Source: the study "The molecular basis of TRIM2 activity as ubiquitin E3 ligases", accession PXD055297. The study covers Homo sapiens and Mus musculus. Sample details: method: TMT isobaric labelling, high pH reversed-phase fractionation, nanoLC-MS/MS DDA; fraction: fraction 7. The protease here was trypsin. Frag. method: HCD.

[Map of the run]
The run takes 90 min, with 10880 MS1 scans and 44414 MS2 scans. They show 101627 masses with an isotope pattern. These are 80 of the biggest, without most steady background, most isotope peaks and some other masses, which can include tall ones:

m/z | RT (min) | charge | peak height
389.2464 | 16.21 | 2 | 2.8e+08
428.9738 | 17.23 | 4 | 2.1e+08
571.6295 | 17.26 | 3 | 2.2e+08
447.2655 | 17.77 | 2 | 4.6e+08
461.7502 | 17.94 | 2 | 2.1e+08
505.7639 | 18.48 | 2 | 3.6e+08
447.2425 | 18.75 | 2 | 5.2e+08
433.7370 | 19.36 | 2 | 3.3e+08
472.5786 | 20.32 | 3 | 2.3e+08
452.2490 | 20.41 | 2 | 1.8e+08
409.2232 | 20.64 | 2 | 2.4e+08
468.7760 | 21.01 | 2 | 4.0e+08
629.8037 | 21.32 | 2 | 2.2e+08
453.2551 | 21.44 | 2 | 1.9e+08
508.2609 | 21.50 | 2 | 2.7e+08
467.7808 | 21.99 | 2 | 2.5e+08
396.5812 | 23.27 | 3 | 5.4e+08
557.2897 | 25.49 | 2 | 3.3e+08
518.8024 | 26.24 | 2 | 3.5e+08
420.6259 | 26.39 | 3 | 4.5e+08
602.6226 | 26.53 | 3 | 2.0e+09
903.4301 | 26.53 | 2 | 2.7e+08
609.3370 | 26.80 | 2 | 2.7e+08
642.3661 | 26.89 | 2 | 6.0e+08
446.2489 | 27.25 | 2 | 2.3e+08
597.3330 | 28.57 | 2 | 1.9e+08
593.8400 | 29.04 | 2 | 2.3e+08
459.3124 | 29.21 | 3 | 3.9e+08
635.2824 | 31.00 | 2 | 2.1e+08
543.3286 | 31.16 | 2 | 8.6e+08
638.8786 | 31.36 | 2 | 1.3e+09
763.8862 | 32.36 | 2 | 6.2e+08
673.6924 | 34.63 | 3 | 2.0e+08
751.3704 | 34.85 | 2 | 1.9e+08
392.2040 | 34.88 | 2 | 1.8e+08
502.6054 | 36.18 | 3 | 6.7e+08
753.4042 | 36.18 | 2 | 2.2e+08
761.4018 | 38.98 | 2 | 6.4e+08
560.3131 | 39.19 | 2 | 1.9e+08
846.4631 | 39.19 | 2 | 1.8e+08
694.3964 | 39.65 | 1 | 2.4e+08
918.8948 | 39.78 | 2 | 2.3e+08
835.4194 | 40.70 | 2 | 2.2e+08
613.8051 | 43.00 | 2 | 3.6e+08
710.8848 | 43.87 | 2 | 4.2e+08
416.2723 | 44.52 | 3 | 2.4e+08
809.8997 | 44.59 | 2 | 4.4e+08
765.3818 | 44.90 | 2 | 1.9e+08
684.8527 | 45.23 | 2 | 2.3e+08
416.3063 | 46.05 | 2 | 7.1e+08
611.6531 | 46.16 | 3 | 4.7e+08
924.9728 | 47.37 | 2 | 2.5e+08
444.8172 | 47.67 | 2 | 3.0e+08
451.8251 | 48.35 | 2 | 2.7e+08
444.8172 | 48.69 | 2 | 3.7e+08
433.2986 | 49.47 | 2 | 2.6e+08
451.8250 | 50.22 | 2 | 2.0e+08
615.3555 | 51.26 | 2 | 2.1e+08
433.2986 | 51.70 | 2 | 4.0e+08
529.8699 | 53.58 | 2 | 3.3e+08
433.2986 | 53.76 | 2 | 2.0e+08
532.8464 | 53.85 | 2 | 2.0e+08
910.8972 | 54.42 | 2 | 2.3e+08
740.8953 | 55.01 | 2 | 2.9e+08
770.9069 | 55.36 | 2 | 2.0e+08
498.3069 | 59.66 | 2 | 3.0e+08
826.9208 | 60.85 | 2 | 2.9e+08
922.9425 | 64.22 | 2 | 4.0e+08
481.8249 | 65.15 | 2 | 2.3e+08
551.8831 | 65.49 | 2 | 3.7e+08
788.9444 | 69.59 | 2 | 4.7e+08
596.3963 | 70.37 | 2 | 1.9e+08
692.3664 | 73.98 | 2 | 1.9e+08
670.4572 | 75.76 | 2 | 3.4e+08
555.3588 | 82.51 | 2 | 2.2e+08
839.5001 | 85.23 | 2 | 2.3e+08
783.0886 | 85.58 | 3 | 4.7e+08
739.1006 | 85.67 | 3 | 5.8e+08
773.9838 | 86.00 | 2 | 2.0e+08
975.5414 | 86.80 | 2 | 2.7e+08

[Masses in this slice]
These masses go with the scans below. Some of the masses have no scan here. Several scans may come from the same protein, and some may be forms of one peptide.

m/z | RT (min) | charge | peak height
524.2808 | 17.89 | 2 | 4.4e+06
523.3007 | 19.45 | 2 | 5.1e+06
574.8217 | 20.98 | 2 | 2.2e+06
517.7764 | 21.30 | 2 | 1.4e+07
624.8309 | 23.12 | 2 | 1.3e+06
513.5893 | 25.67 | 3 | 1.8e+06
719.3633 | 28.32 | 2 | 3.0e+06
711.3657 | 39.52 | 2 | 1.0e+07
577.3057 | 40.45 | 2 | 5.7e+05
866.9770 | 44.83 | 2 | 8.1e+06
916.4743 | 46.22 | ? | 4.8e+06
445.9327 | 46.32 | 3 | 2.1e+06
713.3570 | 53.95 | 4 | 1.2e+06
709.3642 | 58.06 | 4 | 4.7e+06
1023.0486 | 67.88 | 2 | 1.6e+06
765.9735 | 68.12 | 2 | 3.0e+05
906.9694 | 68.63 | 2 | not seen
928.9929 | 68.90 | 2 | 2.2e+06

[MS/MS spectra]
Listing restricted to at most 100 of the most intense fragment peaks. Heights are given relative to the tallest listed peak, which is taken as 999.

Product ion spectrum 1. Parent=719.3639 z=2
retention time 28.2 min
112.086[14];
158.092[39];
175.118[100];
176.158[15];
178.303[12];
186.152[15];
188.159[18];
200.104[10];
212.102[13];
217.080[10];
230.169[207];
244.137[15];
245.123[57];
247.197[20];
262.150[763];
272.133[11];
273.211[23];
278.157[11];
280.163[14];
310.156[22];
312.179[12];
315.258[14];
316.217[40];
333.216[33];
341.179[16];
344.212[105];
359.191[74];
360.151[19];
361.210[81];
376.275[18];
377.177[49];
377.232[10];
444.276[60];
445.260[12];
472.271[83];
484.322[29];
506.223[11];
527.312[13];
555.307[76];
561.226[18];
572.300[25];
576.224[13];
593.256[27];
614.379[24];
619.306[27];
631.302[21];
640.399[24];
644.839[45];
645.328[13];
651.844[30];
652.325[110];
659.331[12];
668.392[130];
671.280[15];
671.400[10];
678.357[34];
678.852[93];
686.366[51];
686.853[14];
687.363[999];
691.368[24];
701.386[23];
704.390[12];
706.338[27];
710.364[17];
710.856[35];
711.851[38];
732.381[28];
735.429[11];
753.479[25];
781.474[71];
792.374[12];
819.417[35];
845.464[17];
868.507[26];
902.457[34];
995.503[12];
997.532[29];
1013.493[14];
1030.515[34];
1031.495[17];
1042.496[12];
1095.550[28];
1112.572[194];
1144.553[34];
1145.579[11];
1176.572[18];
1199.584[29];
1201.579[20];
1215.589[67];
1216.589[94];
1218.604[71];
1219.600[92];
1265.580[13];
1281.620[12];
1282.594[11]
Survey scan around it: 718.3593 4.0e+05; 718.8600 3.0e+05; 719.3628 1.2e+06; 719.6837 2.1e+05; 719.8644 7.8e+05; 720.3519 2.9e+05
ID: (+229.16)-NQM(+15.99)LISEDSR [99%]
Assigned peaks:
- 687.363: parent-CH4SO(2+)
- 262.150: y2
- 230.169: tag ion
- 1112.572: b8-CH4SO
- 668.392: b4-CH4SO
- 344.212: b1
- 175.118: y1
- 472.271: b2
- 555.307: b3-CH4SO
- 781.474: b5-CH4SO
- 444.276: a2
- 245.123: y2-NH3
- 377.177: y3
- 316.217: a1
- 158.092: y1-NH3
- 819.417: y7
- 710.856: parent-NH3(2+)
- 902.457: y8-CH4SO
- 1030.515: y9-CH4SO
- 732.381: b4
- 619.306: b3
- 593.256: y5
- 706.338: y6
- 868.507: b6-CH4SO
- 360.151: y3-NH3
- 1176.572: b8
- 845.464: b5
- 710.364: parent-H2O(2+)
- 244.137: y2-H2O
- 112.086: imm. R-NH3
- 576.224: y5-NH3
- 704.390: a4
- 506.223: y4

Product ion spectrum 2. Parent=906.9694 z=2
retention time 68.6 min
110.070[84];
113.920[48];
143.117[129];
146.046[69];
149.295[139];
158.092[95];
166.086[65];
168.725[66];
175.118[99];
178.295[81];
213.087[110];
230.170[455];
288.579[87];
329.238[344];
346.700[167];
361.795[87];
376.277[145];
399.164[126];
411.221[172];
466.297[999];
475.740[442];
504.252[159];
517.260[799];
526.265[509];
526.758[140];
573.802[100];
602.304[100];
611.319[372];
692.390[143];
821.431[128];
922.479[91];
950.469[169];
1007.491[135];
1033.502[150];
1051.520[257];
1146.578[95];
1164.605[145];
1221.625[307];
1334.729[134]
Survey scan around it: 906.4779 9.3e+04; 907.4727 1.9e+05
ID: (+229.16)-VHPEEETIGLQNAF [99%]
Assigned peaks:
- 466.297: b2
- 517.260: b7-H2O(2+)
- 526.265: b7(2+)
- 230.170: tag ion
- 611.319: b9(2+)
- 329.238: b1
- 1221.625: b9
- 1051.520: b7
- 950.469: b6
- 1033.502: b7-H2O
- 1164.605: b8
- 692.390: b4
- 821.431: b5
- 573.802: b8-H2O(2+)
- 602.304: b9-H2O(2+)
- 922.479: a6
- 110.070: imm. H
- 166.086: y1

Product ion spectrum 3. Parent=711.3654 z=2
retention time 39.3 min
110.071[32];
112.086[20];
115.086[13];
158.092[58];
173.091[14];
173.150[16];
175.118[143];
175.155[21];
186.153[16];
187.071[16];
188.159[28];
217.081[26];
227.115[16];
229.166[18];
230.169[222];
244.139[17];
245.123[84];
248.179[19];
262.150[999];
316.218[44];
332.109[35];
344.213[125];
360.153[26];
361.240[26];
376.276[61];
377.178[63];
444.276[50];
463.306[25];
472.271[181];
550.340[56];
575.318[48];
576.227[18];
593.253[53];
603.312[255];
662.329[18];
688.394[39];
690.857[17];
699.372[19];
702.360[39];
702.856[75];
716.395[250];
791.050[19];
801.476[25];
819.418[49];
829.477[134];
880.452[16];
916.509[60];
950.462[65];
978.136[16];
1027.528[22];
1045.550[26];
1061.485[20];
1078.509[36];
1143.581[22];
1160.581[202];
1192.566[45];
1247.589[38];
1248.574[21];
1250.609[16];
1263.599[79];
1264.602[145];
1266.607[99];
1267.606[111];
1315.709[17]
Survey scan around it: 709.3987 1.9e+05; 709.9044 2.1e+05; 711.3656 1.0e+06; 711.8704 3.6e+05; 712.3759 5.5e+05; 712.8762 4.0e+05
Compared with scan 1, this peptide measures about 16.00 Da lighter. Shared peaks include scan 1's b1, b2, y1, y2, y3, y5 and y7. Shifted by that mass: scan 1's b3 to 603.312, b4 to 716.395, b5 to 829.477, b8 to 1160.581.
ID: (+229.16)-NQMLISEDSR [99%]
Assigned peaks:
- 262.150: y2
- 603.312: b3
- 716.395: b4
- 230.169: tag ion
- 1160.581: b8
- 472.271: b2
- 175.118: y1
- 829.477: b5
- 344.213: b1
- 245.123: y2-NH3
- 702.856: parent-NH3(2+)
- 950.462: y8
- 377.178: y3
- 916.509: b6
- 158.092: y1-NH3
- 593.253: y5
- 444.276: a2
- 819.418: y7
- 575.318: a3
- 316.218: a1
- 702.360: parent-H2O(2+)
- 1078.509: y9
- 332.109: int. SED
- 360.153: y3-NH3
- 1045.550: b7
- 217.081: int. SE
- 1061.485: y9-NH3
- 112.086: imm. R-NH3
- 699.372: b4-NH3
- 576.227: y5-NH3
- 244.139: y2-H2O

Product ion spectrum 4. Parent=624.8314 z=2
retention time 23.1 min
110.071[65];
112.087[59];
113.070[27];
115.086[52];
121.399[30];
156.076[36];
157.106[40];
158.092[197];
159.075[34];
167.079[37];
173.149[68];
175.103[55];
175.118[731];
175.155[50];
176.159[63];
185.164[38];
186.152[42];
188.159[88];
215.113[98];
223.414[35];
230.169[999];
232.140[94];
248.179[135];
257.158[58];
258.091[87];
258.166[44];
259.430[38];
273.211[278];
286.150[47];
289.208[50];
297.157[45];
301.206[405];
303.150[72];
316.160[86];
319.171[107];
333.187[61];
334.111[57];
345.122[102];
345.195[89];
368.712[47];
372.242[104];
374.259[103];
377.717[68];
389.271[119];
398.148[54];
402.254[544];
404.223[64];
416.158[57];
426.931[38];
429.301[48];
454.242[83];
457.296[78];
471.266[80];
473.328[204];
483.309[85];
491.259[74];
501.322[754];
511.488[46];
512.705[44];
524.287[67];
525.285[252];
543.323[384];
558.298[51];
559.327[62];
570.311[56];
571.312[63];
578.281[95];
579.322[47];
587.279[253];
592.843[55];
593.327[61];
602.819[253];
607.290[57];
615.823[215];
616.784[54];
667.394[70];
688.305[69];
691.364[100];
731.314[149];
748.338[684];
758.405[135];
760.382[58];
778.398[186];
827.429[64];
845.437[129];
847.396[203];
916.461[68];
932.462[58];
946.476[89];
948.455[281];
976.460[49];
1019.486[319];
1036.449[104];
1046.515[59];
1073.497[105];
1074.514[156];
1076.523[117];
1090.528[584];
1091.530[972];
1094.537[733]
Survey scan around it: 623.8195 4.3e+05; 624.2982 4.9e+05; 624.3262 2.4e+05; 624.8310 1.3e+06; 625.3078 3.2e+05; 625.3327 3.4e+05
ID: (+229.16)-ATVPC(+57.02)SATGR [99%]
Assigned peaks:
- 230.169: tag ion
- 501.322: b3
- 175.118: y1
- 748.338: y7
- 402.254: b2
- 301.206: b1
- 948.455: y9
- 273.211: a1
- 615.823: parent-H2O(2+)
- 473.328: a3
- 158.092: y1-NH3
- 731.314: y7-NH3
- 758.405: b5
- 845.437: b6
- 374.259: a2
- 345.122: int. PC(+57.02)S
- 215.113: y2-NH3
- 232.140: y2
- 316.160: y3-NH3
- 483.309: b3-H2O
- 491.259: y5
- 404.223: y4
- 827.429: b6-H2O
- 333.187: y3
- 112.087: imm. R-NH3
- 416.158: int. PC(+57.02)SA
- 157.106: y1-H2O

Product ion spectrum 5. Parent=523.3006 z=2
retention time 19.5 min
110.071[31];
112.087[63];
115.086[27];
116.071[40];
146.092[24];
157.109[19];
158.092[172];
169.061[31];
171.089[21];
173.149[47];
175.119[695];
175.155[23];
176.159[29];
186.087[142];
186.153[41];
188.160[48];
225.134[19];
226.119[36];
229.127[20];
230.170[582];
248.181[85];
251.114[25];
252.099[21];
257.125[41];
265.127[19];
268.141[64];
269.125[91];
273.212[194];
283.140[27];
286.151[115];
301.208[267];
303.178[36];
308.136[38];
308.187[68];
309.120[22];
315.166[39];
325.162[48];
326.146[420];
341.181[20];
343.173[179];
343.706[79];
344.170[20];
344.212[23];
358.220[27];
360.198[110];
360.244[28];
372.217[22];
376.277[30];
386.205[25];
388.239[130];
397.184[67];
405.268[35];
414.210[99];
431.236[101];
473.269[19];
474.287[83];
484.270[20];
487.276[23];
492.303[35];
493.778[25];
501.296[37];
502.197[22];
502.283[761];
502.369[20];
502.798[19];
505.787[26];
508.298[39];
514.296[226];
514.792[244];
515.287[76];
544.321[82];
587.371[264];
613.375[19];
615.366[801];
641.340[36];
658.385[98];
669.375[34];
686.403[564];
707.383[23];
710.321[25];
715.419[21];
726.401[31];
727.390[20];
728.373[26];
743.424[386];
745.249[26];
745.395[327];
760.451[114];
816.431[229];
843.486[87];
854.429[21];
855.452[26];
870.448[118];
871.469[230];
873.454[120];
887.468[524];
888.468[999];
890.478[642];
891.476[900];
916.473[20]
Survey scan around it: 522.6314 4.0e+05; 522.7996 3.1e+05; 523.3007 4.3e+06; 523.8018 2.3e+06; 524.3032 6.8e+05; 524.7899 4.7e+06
ID: (+229.16)-ASNLAGQR [99%]
Assigned peaks:
- 615.366: b4
- 502.283: b3
- 175.119: y1
- 230.170: tag ion
- 686.403: b5
- 743.424: b6
- 745.395: y7
- 301.208: b1
- 587.371: a4
- 514.792: parent-NH3(2+)
- 514.296: parent-H2O(2+)
- 273.212: a1
- 343.173: y3-NH3
- 158.092: y1-NH3
- 186.087: int. GQ
- 388.239: b2
- 286.151: y2-NH3
- 360.198: y3
- 431.236: y4
- 414.210: y4-NH3
- 474.287: a3
- 544.321: y5
- 112.087: imm. R-NH3
- 257.125: int. AGQ
- 315.166: int. SNL
- 641.340: y6-NH3
- 303.178: y2
- 669.375: b5-NH3
- 726.401: b6-NH3
- 360.244: a2
- 728.373: y7-NH3
- 386.205: int. SNLA
- 484.270: b3-H2O
- 727.390: y7-H2O
- 157.109: y1-H2O

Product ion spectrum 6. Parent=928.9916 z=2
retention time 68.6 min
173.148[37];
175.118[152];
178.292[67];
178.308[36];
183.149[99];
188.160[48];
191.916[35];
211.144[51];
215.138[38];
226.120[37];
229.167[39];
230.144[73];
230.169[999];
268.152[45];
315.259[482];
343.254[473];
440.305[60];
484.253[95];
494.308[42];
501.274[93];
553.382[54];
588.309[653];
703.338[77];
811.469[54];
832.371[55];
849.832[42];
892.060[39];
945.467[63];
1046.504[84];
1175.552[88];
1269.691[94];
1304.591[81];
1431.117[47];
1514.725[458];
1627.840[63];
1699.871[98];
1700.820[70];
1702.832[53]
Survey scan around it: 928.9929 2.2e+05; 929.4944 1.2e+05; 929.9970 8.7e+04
ID: (+229.16)-LPIEETLEDSPQTR [99%]
Assigned peaks:
- 230.169: tag ion
- 588.309: y5
- 315.259: a1
- 343.254: b1
- 1514.725: y13
- 175.118: y1
- 183.149: int. PI-CO
- 484.253: y4-NH3
- 1269.691: b9
- 501.274: y4
- 1175.552: y10
- 1046.504: y9
- 1304.591: y11
- 703.338: y6
- 945.467: y8
- 440.305: b2
- 832.371: y7
- 553.382: b3
- 811.469: b5
- 211.144: int. PI
- 215.138: int. TL
- 226.120: int. PQ

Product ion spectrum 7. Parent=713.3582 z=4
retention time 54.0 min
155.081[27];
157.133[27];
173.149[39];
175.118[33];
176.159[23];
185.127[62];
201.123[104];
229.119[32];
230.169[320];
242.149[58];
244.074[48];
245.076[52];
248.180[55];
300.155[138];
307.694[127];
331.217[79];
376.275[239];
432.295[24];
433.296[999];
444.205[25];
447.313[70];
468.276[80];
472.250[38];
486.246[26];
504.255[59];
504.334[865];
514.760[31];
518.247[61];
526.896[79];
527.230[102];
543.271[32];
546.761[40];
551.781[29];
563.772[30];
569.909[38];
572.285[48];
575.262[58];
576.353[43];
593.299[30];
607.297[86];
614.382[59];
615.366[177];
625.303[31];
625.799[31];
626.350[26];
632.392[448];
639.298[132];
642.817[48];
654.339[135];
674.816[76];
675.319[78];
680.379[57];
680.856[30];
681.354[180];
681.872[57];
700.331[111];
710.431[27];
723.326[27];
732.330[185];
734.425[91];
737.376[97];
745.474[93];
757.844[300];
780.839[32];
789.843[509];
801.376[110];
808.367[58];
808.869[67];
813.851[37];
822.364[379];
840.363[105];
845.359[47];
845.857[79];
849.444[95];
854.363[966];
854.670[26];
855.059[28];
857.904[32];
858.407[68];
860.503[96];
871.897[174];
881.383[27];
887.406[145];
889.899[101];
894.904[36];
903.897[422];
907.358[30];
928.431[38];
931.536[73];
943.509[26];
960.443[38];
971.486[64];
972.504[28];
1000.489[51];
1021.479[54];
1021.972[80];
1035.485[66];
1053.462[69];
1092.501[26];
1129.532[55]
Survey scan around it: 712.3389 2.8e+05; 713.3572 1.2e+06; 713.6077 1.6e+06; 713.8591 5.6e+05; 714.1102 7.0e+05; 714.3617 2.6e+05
ID: (+229.16)-THGEM(+15.99)PHGGQADDEVLADLQAGK(+229.16) [99%]
Assigned peaks:
- 433.296: y2
- 854.363: b14(2+)
- 504.334: y3
- 789.843: b13(2+)
- 632.392: y4
- 903.897: b15(2+)
- 230.169: tag ion
- 376.275: y1
- 732.330: b12(2+)
- 615.366: y4-NH3
- 300.155: int. LAD
- 654.339: b4
- 639.298: b10(2+)
- 801.376: b5
- 201.123: int. EV-CO
- 527.230: b13(3+) iso1
- 737.376: b5-CH4SO
- 860.503: y6
- 745.474: y5
- 468.276: b2
- 526.896: b13(3+)
- 331.217: b1
- 845.857: b14-NH3(2+)
- 675.319: b11(2+) iso1
- 674.816: b11(2+)
- 931.536: y7
- 1053.462: b18(2+)
- 1035.485: b7
- 971.486: b7-CH4SO
- 185.127: int. LA
- 518.247: b7(2+)
- 614.382: y4-H2O
- 242.149: int. LQ
- 575.262: b9(2+)
- 245.076: int. DE
- 845.359: b14-H2O(2+)
- 546.761: b8(2+)
- 960.443: b16(2+)
- 569.909: b14(3+)
- 780.839: b13-H2O(2+)
- 229.119: int. EV
- 157.133: int. LA-CO
- 723.326: b12-H2O(2+)
- 1092.501: b8

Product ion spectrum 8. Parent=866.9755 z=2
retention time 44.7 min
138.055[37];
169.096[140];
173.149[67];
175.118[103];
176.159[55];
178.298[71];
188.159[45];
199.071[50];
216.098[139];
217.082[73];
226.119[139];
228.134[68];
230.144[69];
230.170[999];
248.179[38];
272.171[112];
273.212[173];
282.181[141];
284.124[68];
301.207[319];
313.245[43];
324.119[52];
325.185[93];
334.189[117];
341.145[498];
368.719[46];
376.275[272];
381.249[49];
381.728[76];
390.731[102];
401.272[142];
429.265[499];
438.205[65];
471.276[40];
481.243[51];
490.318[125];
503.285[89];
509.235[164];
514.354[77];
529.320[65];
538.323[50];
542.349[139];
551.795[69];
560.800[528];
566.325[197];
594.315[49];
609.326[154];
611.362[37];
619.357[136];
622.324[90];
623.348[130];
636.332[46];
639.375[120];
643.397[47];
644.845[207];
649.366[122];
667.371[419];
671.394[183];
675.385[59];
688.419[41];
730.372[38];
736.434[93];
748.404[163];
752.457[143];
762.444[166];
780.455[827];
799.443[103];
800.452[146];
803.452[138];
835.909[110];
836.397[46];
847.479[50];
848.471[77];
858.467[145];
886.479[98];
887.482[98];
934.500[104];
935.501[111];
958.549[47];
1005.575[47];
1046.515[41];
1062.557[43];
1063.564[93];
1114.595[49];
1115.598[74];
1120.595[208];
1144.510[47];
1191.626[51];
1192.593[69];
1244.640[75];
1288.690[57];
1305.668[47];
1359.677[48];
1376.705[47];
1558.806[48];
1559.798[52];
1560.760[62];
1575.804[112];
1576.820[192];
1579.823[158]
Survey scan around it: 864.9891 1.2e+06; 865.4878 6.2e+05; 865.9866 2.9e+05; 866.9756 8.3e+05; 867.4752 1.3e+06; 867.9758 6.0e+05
ID: (+229.16)-AQLEQSVEENK(+229.16) [99%]
Assigned peaks:
- 230.170: tag ion
- 429.265: b2
- 301.207: b1
- 376.275: y1
- 671.394: b4
- 273.212: a1
- 748.404: y4
- 858.467: parent-NH3(2+)
- 401.272: a2
- 542.349: b3
- 619.357: y3
- 490.318: y2
- 935.501: y6 iso1
- 934.500: y6
- 799.443: b5
- 887.482: b6 iso1
- 886.479: b6
- 514.354: a3
- 1191.626: y8
- 847.479: y5
- 1114.595: b8
- 643.397: a4
- 1062.557: y7

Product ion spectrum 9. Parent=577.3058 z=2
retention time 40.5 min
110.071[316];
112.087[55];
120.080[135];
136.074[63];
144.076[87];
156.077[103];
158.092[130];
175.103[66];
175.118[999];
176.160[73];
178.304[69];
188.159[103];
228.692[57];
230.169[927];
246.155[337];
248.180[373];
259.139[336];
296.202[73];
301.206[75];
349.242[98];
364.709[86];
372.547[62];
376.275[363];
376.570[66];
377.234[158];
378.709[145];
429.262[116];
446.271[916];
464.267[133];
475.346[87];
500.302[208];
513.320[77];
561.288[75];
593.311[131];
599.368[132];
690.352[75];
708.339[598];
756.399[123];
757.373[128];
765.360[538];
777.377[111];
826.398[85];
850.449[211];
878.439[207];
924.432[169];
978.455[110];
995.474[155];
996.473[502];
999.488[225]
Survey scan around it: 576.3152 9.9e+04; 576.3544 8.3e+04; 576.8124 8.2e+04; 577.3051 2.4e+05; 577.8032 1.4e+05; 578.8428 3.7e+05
ID: (+229.16)-FSEDGITR [99%]
Assigned peaks:
- 175.118: y1
- 230.169: tag ion
- 446.271: y4
- 708.339: b4
- 765.360: b5
- 259.139: y2-NH3
- 850.449: a6
- 878.439: b6
- 377.234: b1
- 120.080: imm. F
- 464.267: b2
- 593.311: b3
- 158.092: y1-NH3
- 777.377: y7
- 349.242: a1
- 690.352: y6
- 561.288: y5
- 112.087: imm. R-NH3

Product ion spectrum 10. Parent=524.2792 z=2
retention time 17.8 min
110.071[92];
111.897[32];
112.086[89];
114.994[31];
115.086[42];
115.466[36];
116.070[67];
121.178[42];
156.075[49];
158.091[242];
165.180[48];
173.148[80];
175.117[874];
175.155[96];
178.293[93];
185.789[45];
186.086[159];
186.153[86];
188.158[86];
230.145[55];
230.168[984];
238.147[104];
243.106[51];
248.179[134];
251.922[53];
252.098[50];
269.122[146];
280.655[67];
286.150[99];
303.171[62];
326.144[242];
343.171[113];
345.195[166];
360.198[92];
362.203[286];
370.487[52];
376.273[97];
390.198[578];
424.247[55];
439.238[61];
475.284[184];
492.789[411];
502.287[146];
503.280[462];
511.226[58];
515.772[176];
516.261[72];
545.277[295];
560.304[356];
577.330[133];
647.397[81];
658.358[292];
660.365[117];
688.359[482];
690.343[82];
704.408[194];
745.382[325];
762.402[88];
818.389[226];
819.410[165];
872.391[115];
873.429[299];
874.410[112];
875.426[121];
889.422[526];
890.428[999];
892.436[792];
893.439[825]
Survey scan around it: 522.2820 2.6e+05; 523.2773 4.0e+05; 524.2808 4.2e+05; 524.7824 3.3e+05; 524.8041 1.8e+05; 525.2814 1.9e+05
ID: (+229.16)-C(+57.02)IGQGQR [98%]
Assigned peaks:
- 230.168: tag ion
- 175.117: y1
- 390.198: b1
- 688.359: b4
- 503.280: b2
- 560.304: b3
- 745.382: b5
- 873.429: b6
- 545.277: y5
- 658.358: y6
- 362.203: a1
- 158.091: y1-NH3
- 475.284: a2
- 660.365: a4
- 343.171: y3-NH3
- 286.150: y2-NH3
- 360.198: y3
- 112.086: imm. R-NH3
- 303.171: y2
- 243.106: int. GQG

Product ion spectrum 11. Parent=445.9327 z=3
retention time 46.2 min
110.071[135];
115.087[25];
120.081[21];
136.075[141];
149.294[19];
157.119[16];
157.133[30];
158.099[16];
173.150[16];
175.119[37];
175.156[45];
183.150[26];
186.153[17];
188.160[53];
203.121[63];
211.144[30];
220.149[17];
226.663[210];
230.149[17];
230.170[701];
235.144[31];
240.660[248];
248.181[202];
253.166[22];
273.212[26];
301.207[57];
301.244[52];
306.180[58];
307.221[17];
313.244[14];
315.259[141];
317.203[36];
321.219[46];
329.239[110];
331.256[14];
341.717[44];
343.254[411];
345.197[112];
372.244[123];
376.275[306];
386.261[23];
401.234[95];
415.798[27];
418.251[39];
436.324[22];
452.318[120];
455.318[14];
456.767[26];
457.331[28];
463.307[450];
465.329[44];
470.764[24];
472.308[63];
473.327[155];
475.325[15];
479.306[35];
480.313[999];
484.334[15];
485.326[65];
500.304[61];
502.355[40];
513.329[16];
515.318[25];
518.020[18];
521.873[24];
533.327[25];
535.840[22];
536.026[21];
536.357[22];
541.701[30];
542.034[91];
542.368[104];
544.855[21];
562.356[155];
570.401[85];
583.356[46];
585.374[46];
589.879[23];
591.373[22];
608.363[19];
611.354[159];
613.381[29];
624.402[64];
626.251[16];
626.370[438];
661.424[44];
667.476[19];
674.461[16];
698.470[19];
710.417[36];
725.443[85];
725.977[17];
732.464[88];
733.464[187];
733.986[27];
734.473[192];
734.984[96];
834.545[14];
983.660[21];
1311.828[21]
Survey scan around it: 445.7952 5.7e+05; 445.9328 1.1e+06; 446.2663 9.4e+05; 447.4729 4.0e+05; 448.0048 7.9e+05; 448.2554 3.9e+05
ID: (+229.16)-IHMVYSK(+229.16) [99%]
Assigned peaks:
- 480.313: b2
- 230.170: tag ion
- 463.307: y2
- 626.370: y3
- 343.254: b1
- 376.275: y1
- 240.660: b2(2+)
- 611.354: b3
- 315.259: a1
- 136.075: imm. Y
- 110.071: imm. H
- 452.318: a2
- 725.443: y4
- 306.180: b3(2+)
- 583.356: a3
- 710.417: b4
- 608.363: y3-H2O

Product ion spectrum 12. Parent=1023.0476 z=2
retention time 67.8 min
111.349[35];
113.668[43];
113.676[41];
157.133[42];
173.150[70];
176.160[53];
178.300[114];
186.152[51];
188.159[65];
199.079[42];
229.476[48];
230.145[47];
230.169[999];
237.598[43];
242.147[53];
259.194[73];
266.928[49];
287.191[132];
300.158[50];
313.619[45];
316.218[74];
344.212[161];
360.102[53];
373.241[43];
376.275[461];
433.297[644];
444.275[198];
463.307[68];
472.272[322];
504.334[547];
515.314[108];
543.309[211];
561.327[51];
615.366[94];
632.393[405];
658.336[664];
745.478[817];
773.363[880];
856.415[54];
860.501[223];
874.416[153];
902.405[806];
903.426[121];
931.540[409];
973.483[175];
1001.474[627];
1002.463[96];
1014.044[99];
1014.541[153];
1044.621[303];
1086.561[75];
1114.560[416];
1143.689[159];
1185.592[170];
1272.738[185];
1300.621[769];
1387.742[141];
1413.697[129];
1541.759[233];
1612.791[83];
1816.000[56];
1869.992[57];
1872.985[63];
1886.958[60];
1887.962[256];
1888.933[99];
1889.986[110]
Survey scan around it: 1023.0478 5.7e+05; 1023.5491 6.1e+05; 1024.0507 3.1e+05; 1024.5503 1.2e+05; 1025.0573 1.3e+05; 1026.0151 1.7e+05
Against scan 7, the neutral mass is about 805.32 Da lighter. Shared peaks include that scan's y1, y2, y3, y4, y5, y6 and y7.
ID: (+229.16)-GGQADDEVLADLQAGK(+229.16) [99%]
Assigned peaks:
- 230.169: tag ion
- 773.363: b6
- 745.478: y5
- 902.405: b7
- 1300.621: b11
- 658.336: b5
- 433.297: y2
- 1001.474: b8
- 504.334: y3
- 376.275: y1
- 1114.560: b9
- 931.540: y7
- 632.393: y4
- 472.272: b3
- 1044.621: y8
- 1541.759: b13
- 860.501: y6
- 543.309: b4
- 444.275: a3
- 1272.738: y10
- 973.483: a8
- 1185.592: b10
- 344.212: b2
- 1143.689: y9
- 1014.541: parent-NH3(2+)
- 874.416: a7
- 287.191: b1
- 1413.697: b12
- 515.314: a4
- 1014.044: parent-H2O(2+)
- 615.366: y4-NH3
- 1612.791: b14
- 1086.561: a9
- 316.218: a2
- 259.194: a1
- 360.102: int. DDE
- 300.158: int. LAD

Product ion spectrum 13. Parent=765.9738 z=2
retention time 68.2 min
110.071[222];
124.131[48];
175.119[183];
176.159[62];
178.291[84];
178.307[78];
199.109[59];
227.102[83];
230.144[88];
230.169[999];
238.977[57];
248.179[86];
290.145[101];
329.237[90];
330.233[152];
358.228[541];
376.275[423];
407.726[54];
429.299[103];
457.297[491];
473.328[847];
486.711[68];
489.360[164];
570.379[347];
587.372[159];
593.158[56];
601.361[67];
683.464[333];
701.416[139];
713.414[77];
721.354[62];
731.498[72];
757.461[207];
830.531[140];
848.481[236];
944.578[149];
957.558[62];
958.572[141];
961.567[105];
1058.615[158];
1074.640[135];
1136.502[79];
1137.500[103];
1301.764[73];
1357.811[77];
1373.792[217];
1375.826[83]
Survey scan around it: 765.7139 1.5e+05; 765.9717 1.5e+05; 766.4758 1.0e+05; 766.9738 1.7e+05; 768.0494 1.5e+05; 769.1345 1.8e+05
ID: (+229.16)-QVLLFNNPK(+229.16) [99%]
Assigned peaks:
- 230.169: tag ion
- 473.328: y2
- 358.228: b1
- 457.297: b2
- 376.275: y1
- 570.379: b3
- 683.464: b4
- 848.481: y5
- 757.461: parent-NH3(2+)
- 587.372: y3
- 1058.615: b7
- 330.233: a1
- 944.578: b6
- 830.531: b5
- 701.416: y4
- 1074.640: y7
- 961.567: y6
- 429.299: a2

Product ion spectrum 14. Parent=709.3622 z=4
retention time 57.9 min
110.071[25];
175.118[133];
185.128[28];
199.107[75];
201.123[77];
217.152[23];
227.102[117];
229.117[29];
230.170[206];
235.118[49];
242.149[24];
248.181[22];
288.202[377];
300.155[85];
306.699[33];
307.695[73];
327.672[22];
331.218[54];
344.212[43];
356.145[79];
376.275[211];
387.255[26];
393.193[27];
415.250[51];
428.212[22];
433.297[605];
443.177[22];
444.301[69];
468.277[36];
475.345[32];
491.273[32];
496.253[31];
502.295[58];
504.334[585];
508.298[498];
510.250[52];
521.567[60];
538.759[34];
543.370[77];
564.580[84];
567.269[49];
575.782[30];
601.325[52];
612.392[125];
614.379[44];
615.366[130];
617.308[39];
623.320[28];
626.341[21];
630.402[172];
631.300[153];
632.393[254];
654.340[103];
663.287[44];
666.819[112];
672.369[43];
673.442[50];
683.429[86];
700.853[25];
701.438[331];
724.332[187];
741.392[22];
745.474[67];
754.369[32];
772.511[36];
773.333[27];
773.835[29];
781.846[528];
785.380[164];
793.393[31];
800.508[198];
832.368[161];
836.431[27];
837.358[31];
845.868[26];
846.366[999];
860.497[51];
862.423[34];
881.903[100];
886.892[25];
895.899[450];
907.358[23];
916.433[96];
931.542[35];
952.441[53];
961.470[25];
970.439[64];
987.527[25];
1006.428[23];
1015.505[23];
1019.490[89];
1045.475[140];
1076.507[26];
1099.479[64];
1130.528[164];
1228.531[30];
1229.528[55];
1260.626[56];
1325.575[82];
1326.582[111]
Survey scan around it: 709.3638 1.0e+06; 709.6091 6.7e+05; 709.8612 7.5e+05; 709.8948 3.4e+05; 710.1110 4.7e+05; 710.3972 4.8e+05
Compared with scan 7, this peptide measures about 15.98 Da lighter. The peaks in common include that scan's b4, y1, y2, y3, y4, y5, y6 and y7. Shifted by that mass, divided by the ion's charge: scan 7's b5 to 785.380, b7 to 1019.490, b7(2+) to 510.250, b8 to 1076.507, b8(2+) to 538.759.
ID: (+229.16)-THGEMPHGGQADDEVLADLQAGK(+229.16) [90%]
Assigned peaks:
- 846.366: b14(2+)
- 433.297: y2
- 504.334: y3
- 781.846: b13(2+)
- 895.899: b15(2+)
- 632.393: y4
- 376.275: y1
- 230.170: tag ion
- 724.332: b12(2+)
- 785.380: b5
- 631.300: b10(2+)
- 1045.475: b18(2+)
- 615.366: y4-NH3
- 666.819: b11(2+)
- 654.340: b4
- 1019.490: b7
- 300.155: int. LAD
- 564.580: b14(3+)
- 201.123: int. EV-CO
- 745.474: y5
- 521.567: b13(3+)
- 331.218: b1
- 952.441: b16(2+)
- 510.250: b7(2+)
- 860.497: y6
- 235.118: int. PH
- 567.269: b9(2+)
- 614.379: y4-H2O
- 468.277: b2
- 931.542: y7
- 538.759: b8(2+)
- 837.358: b14-H2O(2+)
- 229.117: int. EV
- 773.835: b13-NH3(2+) iso1
- 185.128: int. LA
- 393.193: b5(2+)
- 773.333: b13-NH3(2+)
- 1076.507: b8
- 886.892: b15-H2O(2+)
- 110.071: imm. H
- 242.149: int. LQ
- 217.152: y2(2+)
- 327.672: b4(2+)
- 428.212: int. ADLQ
- 626.341: a4

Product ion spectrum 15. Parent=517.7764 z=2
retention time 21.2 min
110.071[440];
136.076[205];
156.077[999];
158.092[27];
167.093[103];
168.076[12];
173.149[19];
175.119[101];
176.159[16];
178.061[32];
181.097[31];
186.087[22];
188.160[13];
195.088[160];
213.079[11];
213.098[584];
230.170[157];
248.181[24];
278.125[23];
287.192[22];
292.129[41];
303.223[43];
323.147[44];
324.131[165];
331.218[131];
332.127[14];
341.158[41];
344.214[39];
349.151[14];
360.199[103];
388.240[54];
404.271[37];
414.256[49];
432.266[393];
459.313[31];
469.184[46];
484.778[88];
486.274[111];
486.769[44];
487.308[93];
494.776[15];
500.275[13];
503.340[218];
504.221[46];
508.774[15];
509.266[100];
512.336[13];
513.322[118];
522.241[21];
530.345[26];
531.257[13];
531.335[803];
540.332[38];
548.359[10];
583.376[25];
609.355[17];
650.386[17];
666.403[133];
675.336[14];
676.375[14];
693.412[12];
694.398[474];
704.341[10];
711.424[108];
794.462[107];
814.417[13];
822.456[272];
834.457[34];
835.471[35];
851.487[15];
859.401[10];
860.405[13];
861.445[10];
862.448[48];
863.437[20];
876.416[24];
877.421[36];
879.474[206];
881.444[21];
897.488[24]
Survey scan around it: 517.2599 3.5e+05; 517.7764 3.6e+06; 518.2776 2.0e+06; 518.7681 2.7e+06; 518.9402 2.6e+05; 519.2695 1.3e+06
ID: (+229.16)-TTVYQGH [99%]
Assigned peaks:
- 156.077: y1
- 531.335: b3
- 213.098: y2
- 694.398: b4
- 110.071: imm. H
- 432.266: b2
- 822.456: b5
- 503.340: a3
- 879.474: b6
- 136.076: imm. Y
- 324.131: y3-NH3
- 195.088: y2-H2O
- 230.170: tag ion
- 666.403: a4
- 331.218: b1
- 513.322: b3-H2O
- 794.462: a5
- 509.266: parent-NH3(2+)
- 414.256: b2-H2O
- 862.448: b6-NH3
- 504.221: y4
- 323.147: y3-H2O
- 303.223: a1
- 292.129: int. YQ
- 341.158: y3
- 404.271: a2
- 158.092: int. QG-CO
- 186.087: int. QG
- 851.487: a6
- 508.774: parent-H2O(2+)
- 349.151: int. YQG
- 704.341: y6

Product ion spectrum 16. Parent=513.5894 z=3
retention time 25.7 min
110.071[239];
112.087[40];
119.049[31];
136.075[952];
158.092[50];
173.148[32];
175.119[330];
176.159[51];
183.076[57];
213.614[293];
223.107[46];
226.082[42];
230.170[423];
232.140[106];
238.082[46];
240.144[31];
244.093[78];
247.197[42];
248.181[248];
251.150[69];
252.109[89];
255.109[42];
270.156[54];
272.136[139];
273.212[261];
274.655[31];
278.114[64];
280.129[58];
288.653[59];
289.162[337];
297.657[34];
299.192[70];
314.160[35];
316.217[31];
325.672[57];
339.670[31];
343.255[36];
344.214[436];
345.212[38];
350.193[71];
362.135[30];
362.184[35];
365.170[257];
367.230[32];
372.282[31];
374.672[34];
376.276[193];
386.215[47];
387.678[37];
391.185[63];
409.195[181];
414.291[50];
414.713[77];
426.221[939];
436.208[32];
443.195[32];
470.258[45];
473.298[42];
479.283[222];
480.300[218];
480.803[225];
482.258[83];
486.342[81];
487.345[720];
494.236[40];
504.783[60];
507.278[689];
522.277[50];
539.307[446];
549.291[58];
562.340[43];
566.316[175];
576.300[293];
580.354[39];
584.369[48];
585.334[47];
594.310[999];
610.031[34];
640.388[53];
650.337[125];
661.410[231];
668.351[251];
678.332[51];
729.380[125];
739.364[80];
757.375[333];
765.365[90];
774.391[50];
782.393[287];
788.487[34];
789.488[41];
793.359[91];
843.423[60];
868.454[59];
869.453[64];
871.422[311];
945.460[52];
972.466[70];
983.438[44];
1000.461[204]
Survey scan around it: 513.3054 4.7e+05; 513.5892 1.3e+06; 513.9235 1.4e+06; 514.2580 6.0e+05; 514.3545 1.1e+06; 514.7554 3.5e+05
ID: (+229.16)-NYSYNEIHNR [99%]
Assigned peaks:
- 594.310: b3
- 136.075: imm. Y
- 426.221: y3
- 507.278: b2
- 539.307: y4
- 344.214: b1
- 230.170: tag ion
- 289.162: y2
- 757.375: b4
- 175.119: y1
- 871.422: b5
- 213.614: y3(2+)
- 576.300: b3-H2O
- 782.393: y6
- 668.351: y5
- 110.071: imm. H
- 479.283: a2
- 1000.461: b6
- 409.195: y3-NH3
- 566.316: a3
- 272.136: y2-NH3
- 650.337: y5-H2O
- 729.380: a4
- 765.365: y6-NH3
- 252.109: int. HN
- 739.364: b4-H2O
- 244.093: int. NE
- 972.466: a6
- 251.150: int. IH
- 278.114: int. YN
- 843.423: a5
- 325.672: y5-H2O(2+)
- 270.156: y4(2+)
- 945.460: y7
- 522.277: y4-NH3
- 158.092: y1-NH3
- 983.438: b6-NH3
- 226.082: int. NE-H2O
- 112.087: imm. R-NH3
- 494.236: int. NEIH
- 316.217: a1

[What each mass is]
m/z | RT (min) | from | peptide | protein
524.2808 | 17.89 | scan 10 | (+229.16)-C(+57.02)IGQGQR | Ptk7
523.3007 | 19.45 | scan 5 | (+229.16)-ASNLAGQR | Ptk7
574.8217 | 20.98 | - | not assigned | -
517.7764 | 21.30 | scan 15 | (+229.16)-TTVYQGH | Ptk7
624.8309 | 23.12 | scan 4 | (+229.16)-ATVPC(+57.02)SATGR | Ptk7
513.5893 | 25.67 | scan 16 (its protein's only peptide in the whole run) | (+229.16)-NYSYNEIHNR | Skor1 (rests on one peptide)
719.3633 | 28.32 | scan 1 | (+229.16)-NQM(+15.99)LISEDSR | Ptk7
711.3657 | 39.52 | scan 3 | (+229.16)-NQMLISEDSR | Ptk7
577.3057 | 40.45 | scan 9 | (+229.16)-FSEDGITR | Kndc1
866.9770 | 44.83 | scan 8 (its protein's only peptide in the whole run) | (+229.16)-AQLEQSVEENK(+229.16) | Ppp1r9b (rests on one peptide)
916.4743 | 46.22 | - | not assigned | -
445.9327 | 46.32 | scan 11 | (+229.16)-IHMVYSK(+229.16) | Snrnp70
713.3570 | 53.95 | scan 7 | (+229.16)-THGEM(+15.99)PHGGQADDEVLADLQAGK(+229.16) | Ptk7
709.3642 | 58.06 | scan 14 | (+229.16)-THGEMPHGGQADDEVLADLQAGK(+229.16) | Ptk7
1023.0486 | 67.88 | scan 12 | (+229.16)-GGQADDEVLADLQAGK(+229.16) | Ptk7
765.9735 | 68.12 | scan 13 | (+229.16)-QVLLFNNPK(+229.16) | Inpp5f
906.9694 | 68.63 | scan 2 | (+229.16)-VHPEEETIGLQNAF | Kndc1
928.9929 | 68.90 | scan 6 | (+229.16)-LPIEETLEDSPQTR | Appl1

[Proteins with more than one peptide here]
- Scans 1, 3, 4, 5, 7, 10, 12, 14 and 15: 7 peptides of Inactive tyrosine-protein kinase 7 (Ptk7, Q8BKG3). These scans cover residues 293-299, 385-392, 440-449, 512-521, 593-599 and 993-1015 of its 1062 residues.
- Scans 2 and 9: 2 peptides of Kinase non-catalytic C-lobe domain-containing protein 1 (Kndc1, Q0KK55). These scans cover residues 617-630 and 1397-1404 of its 1742 residues.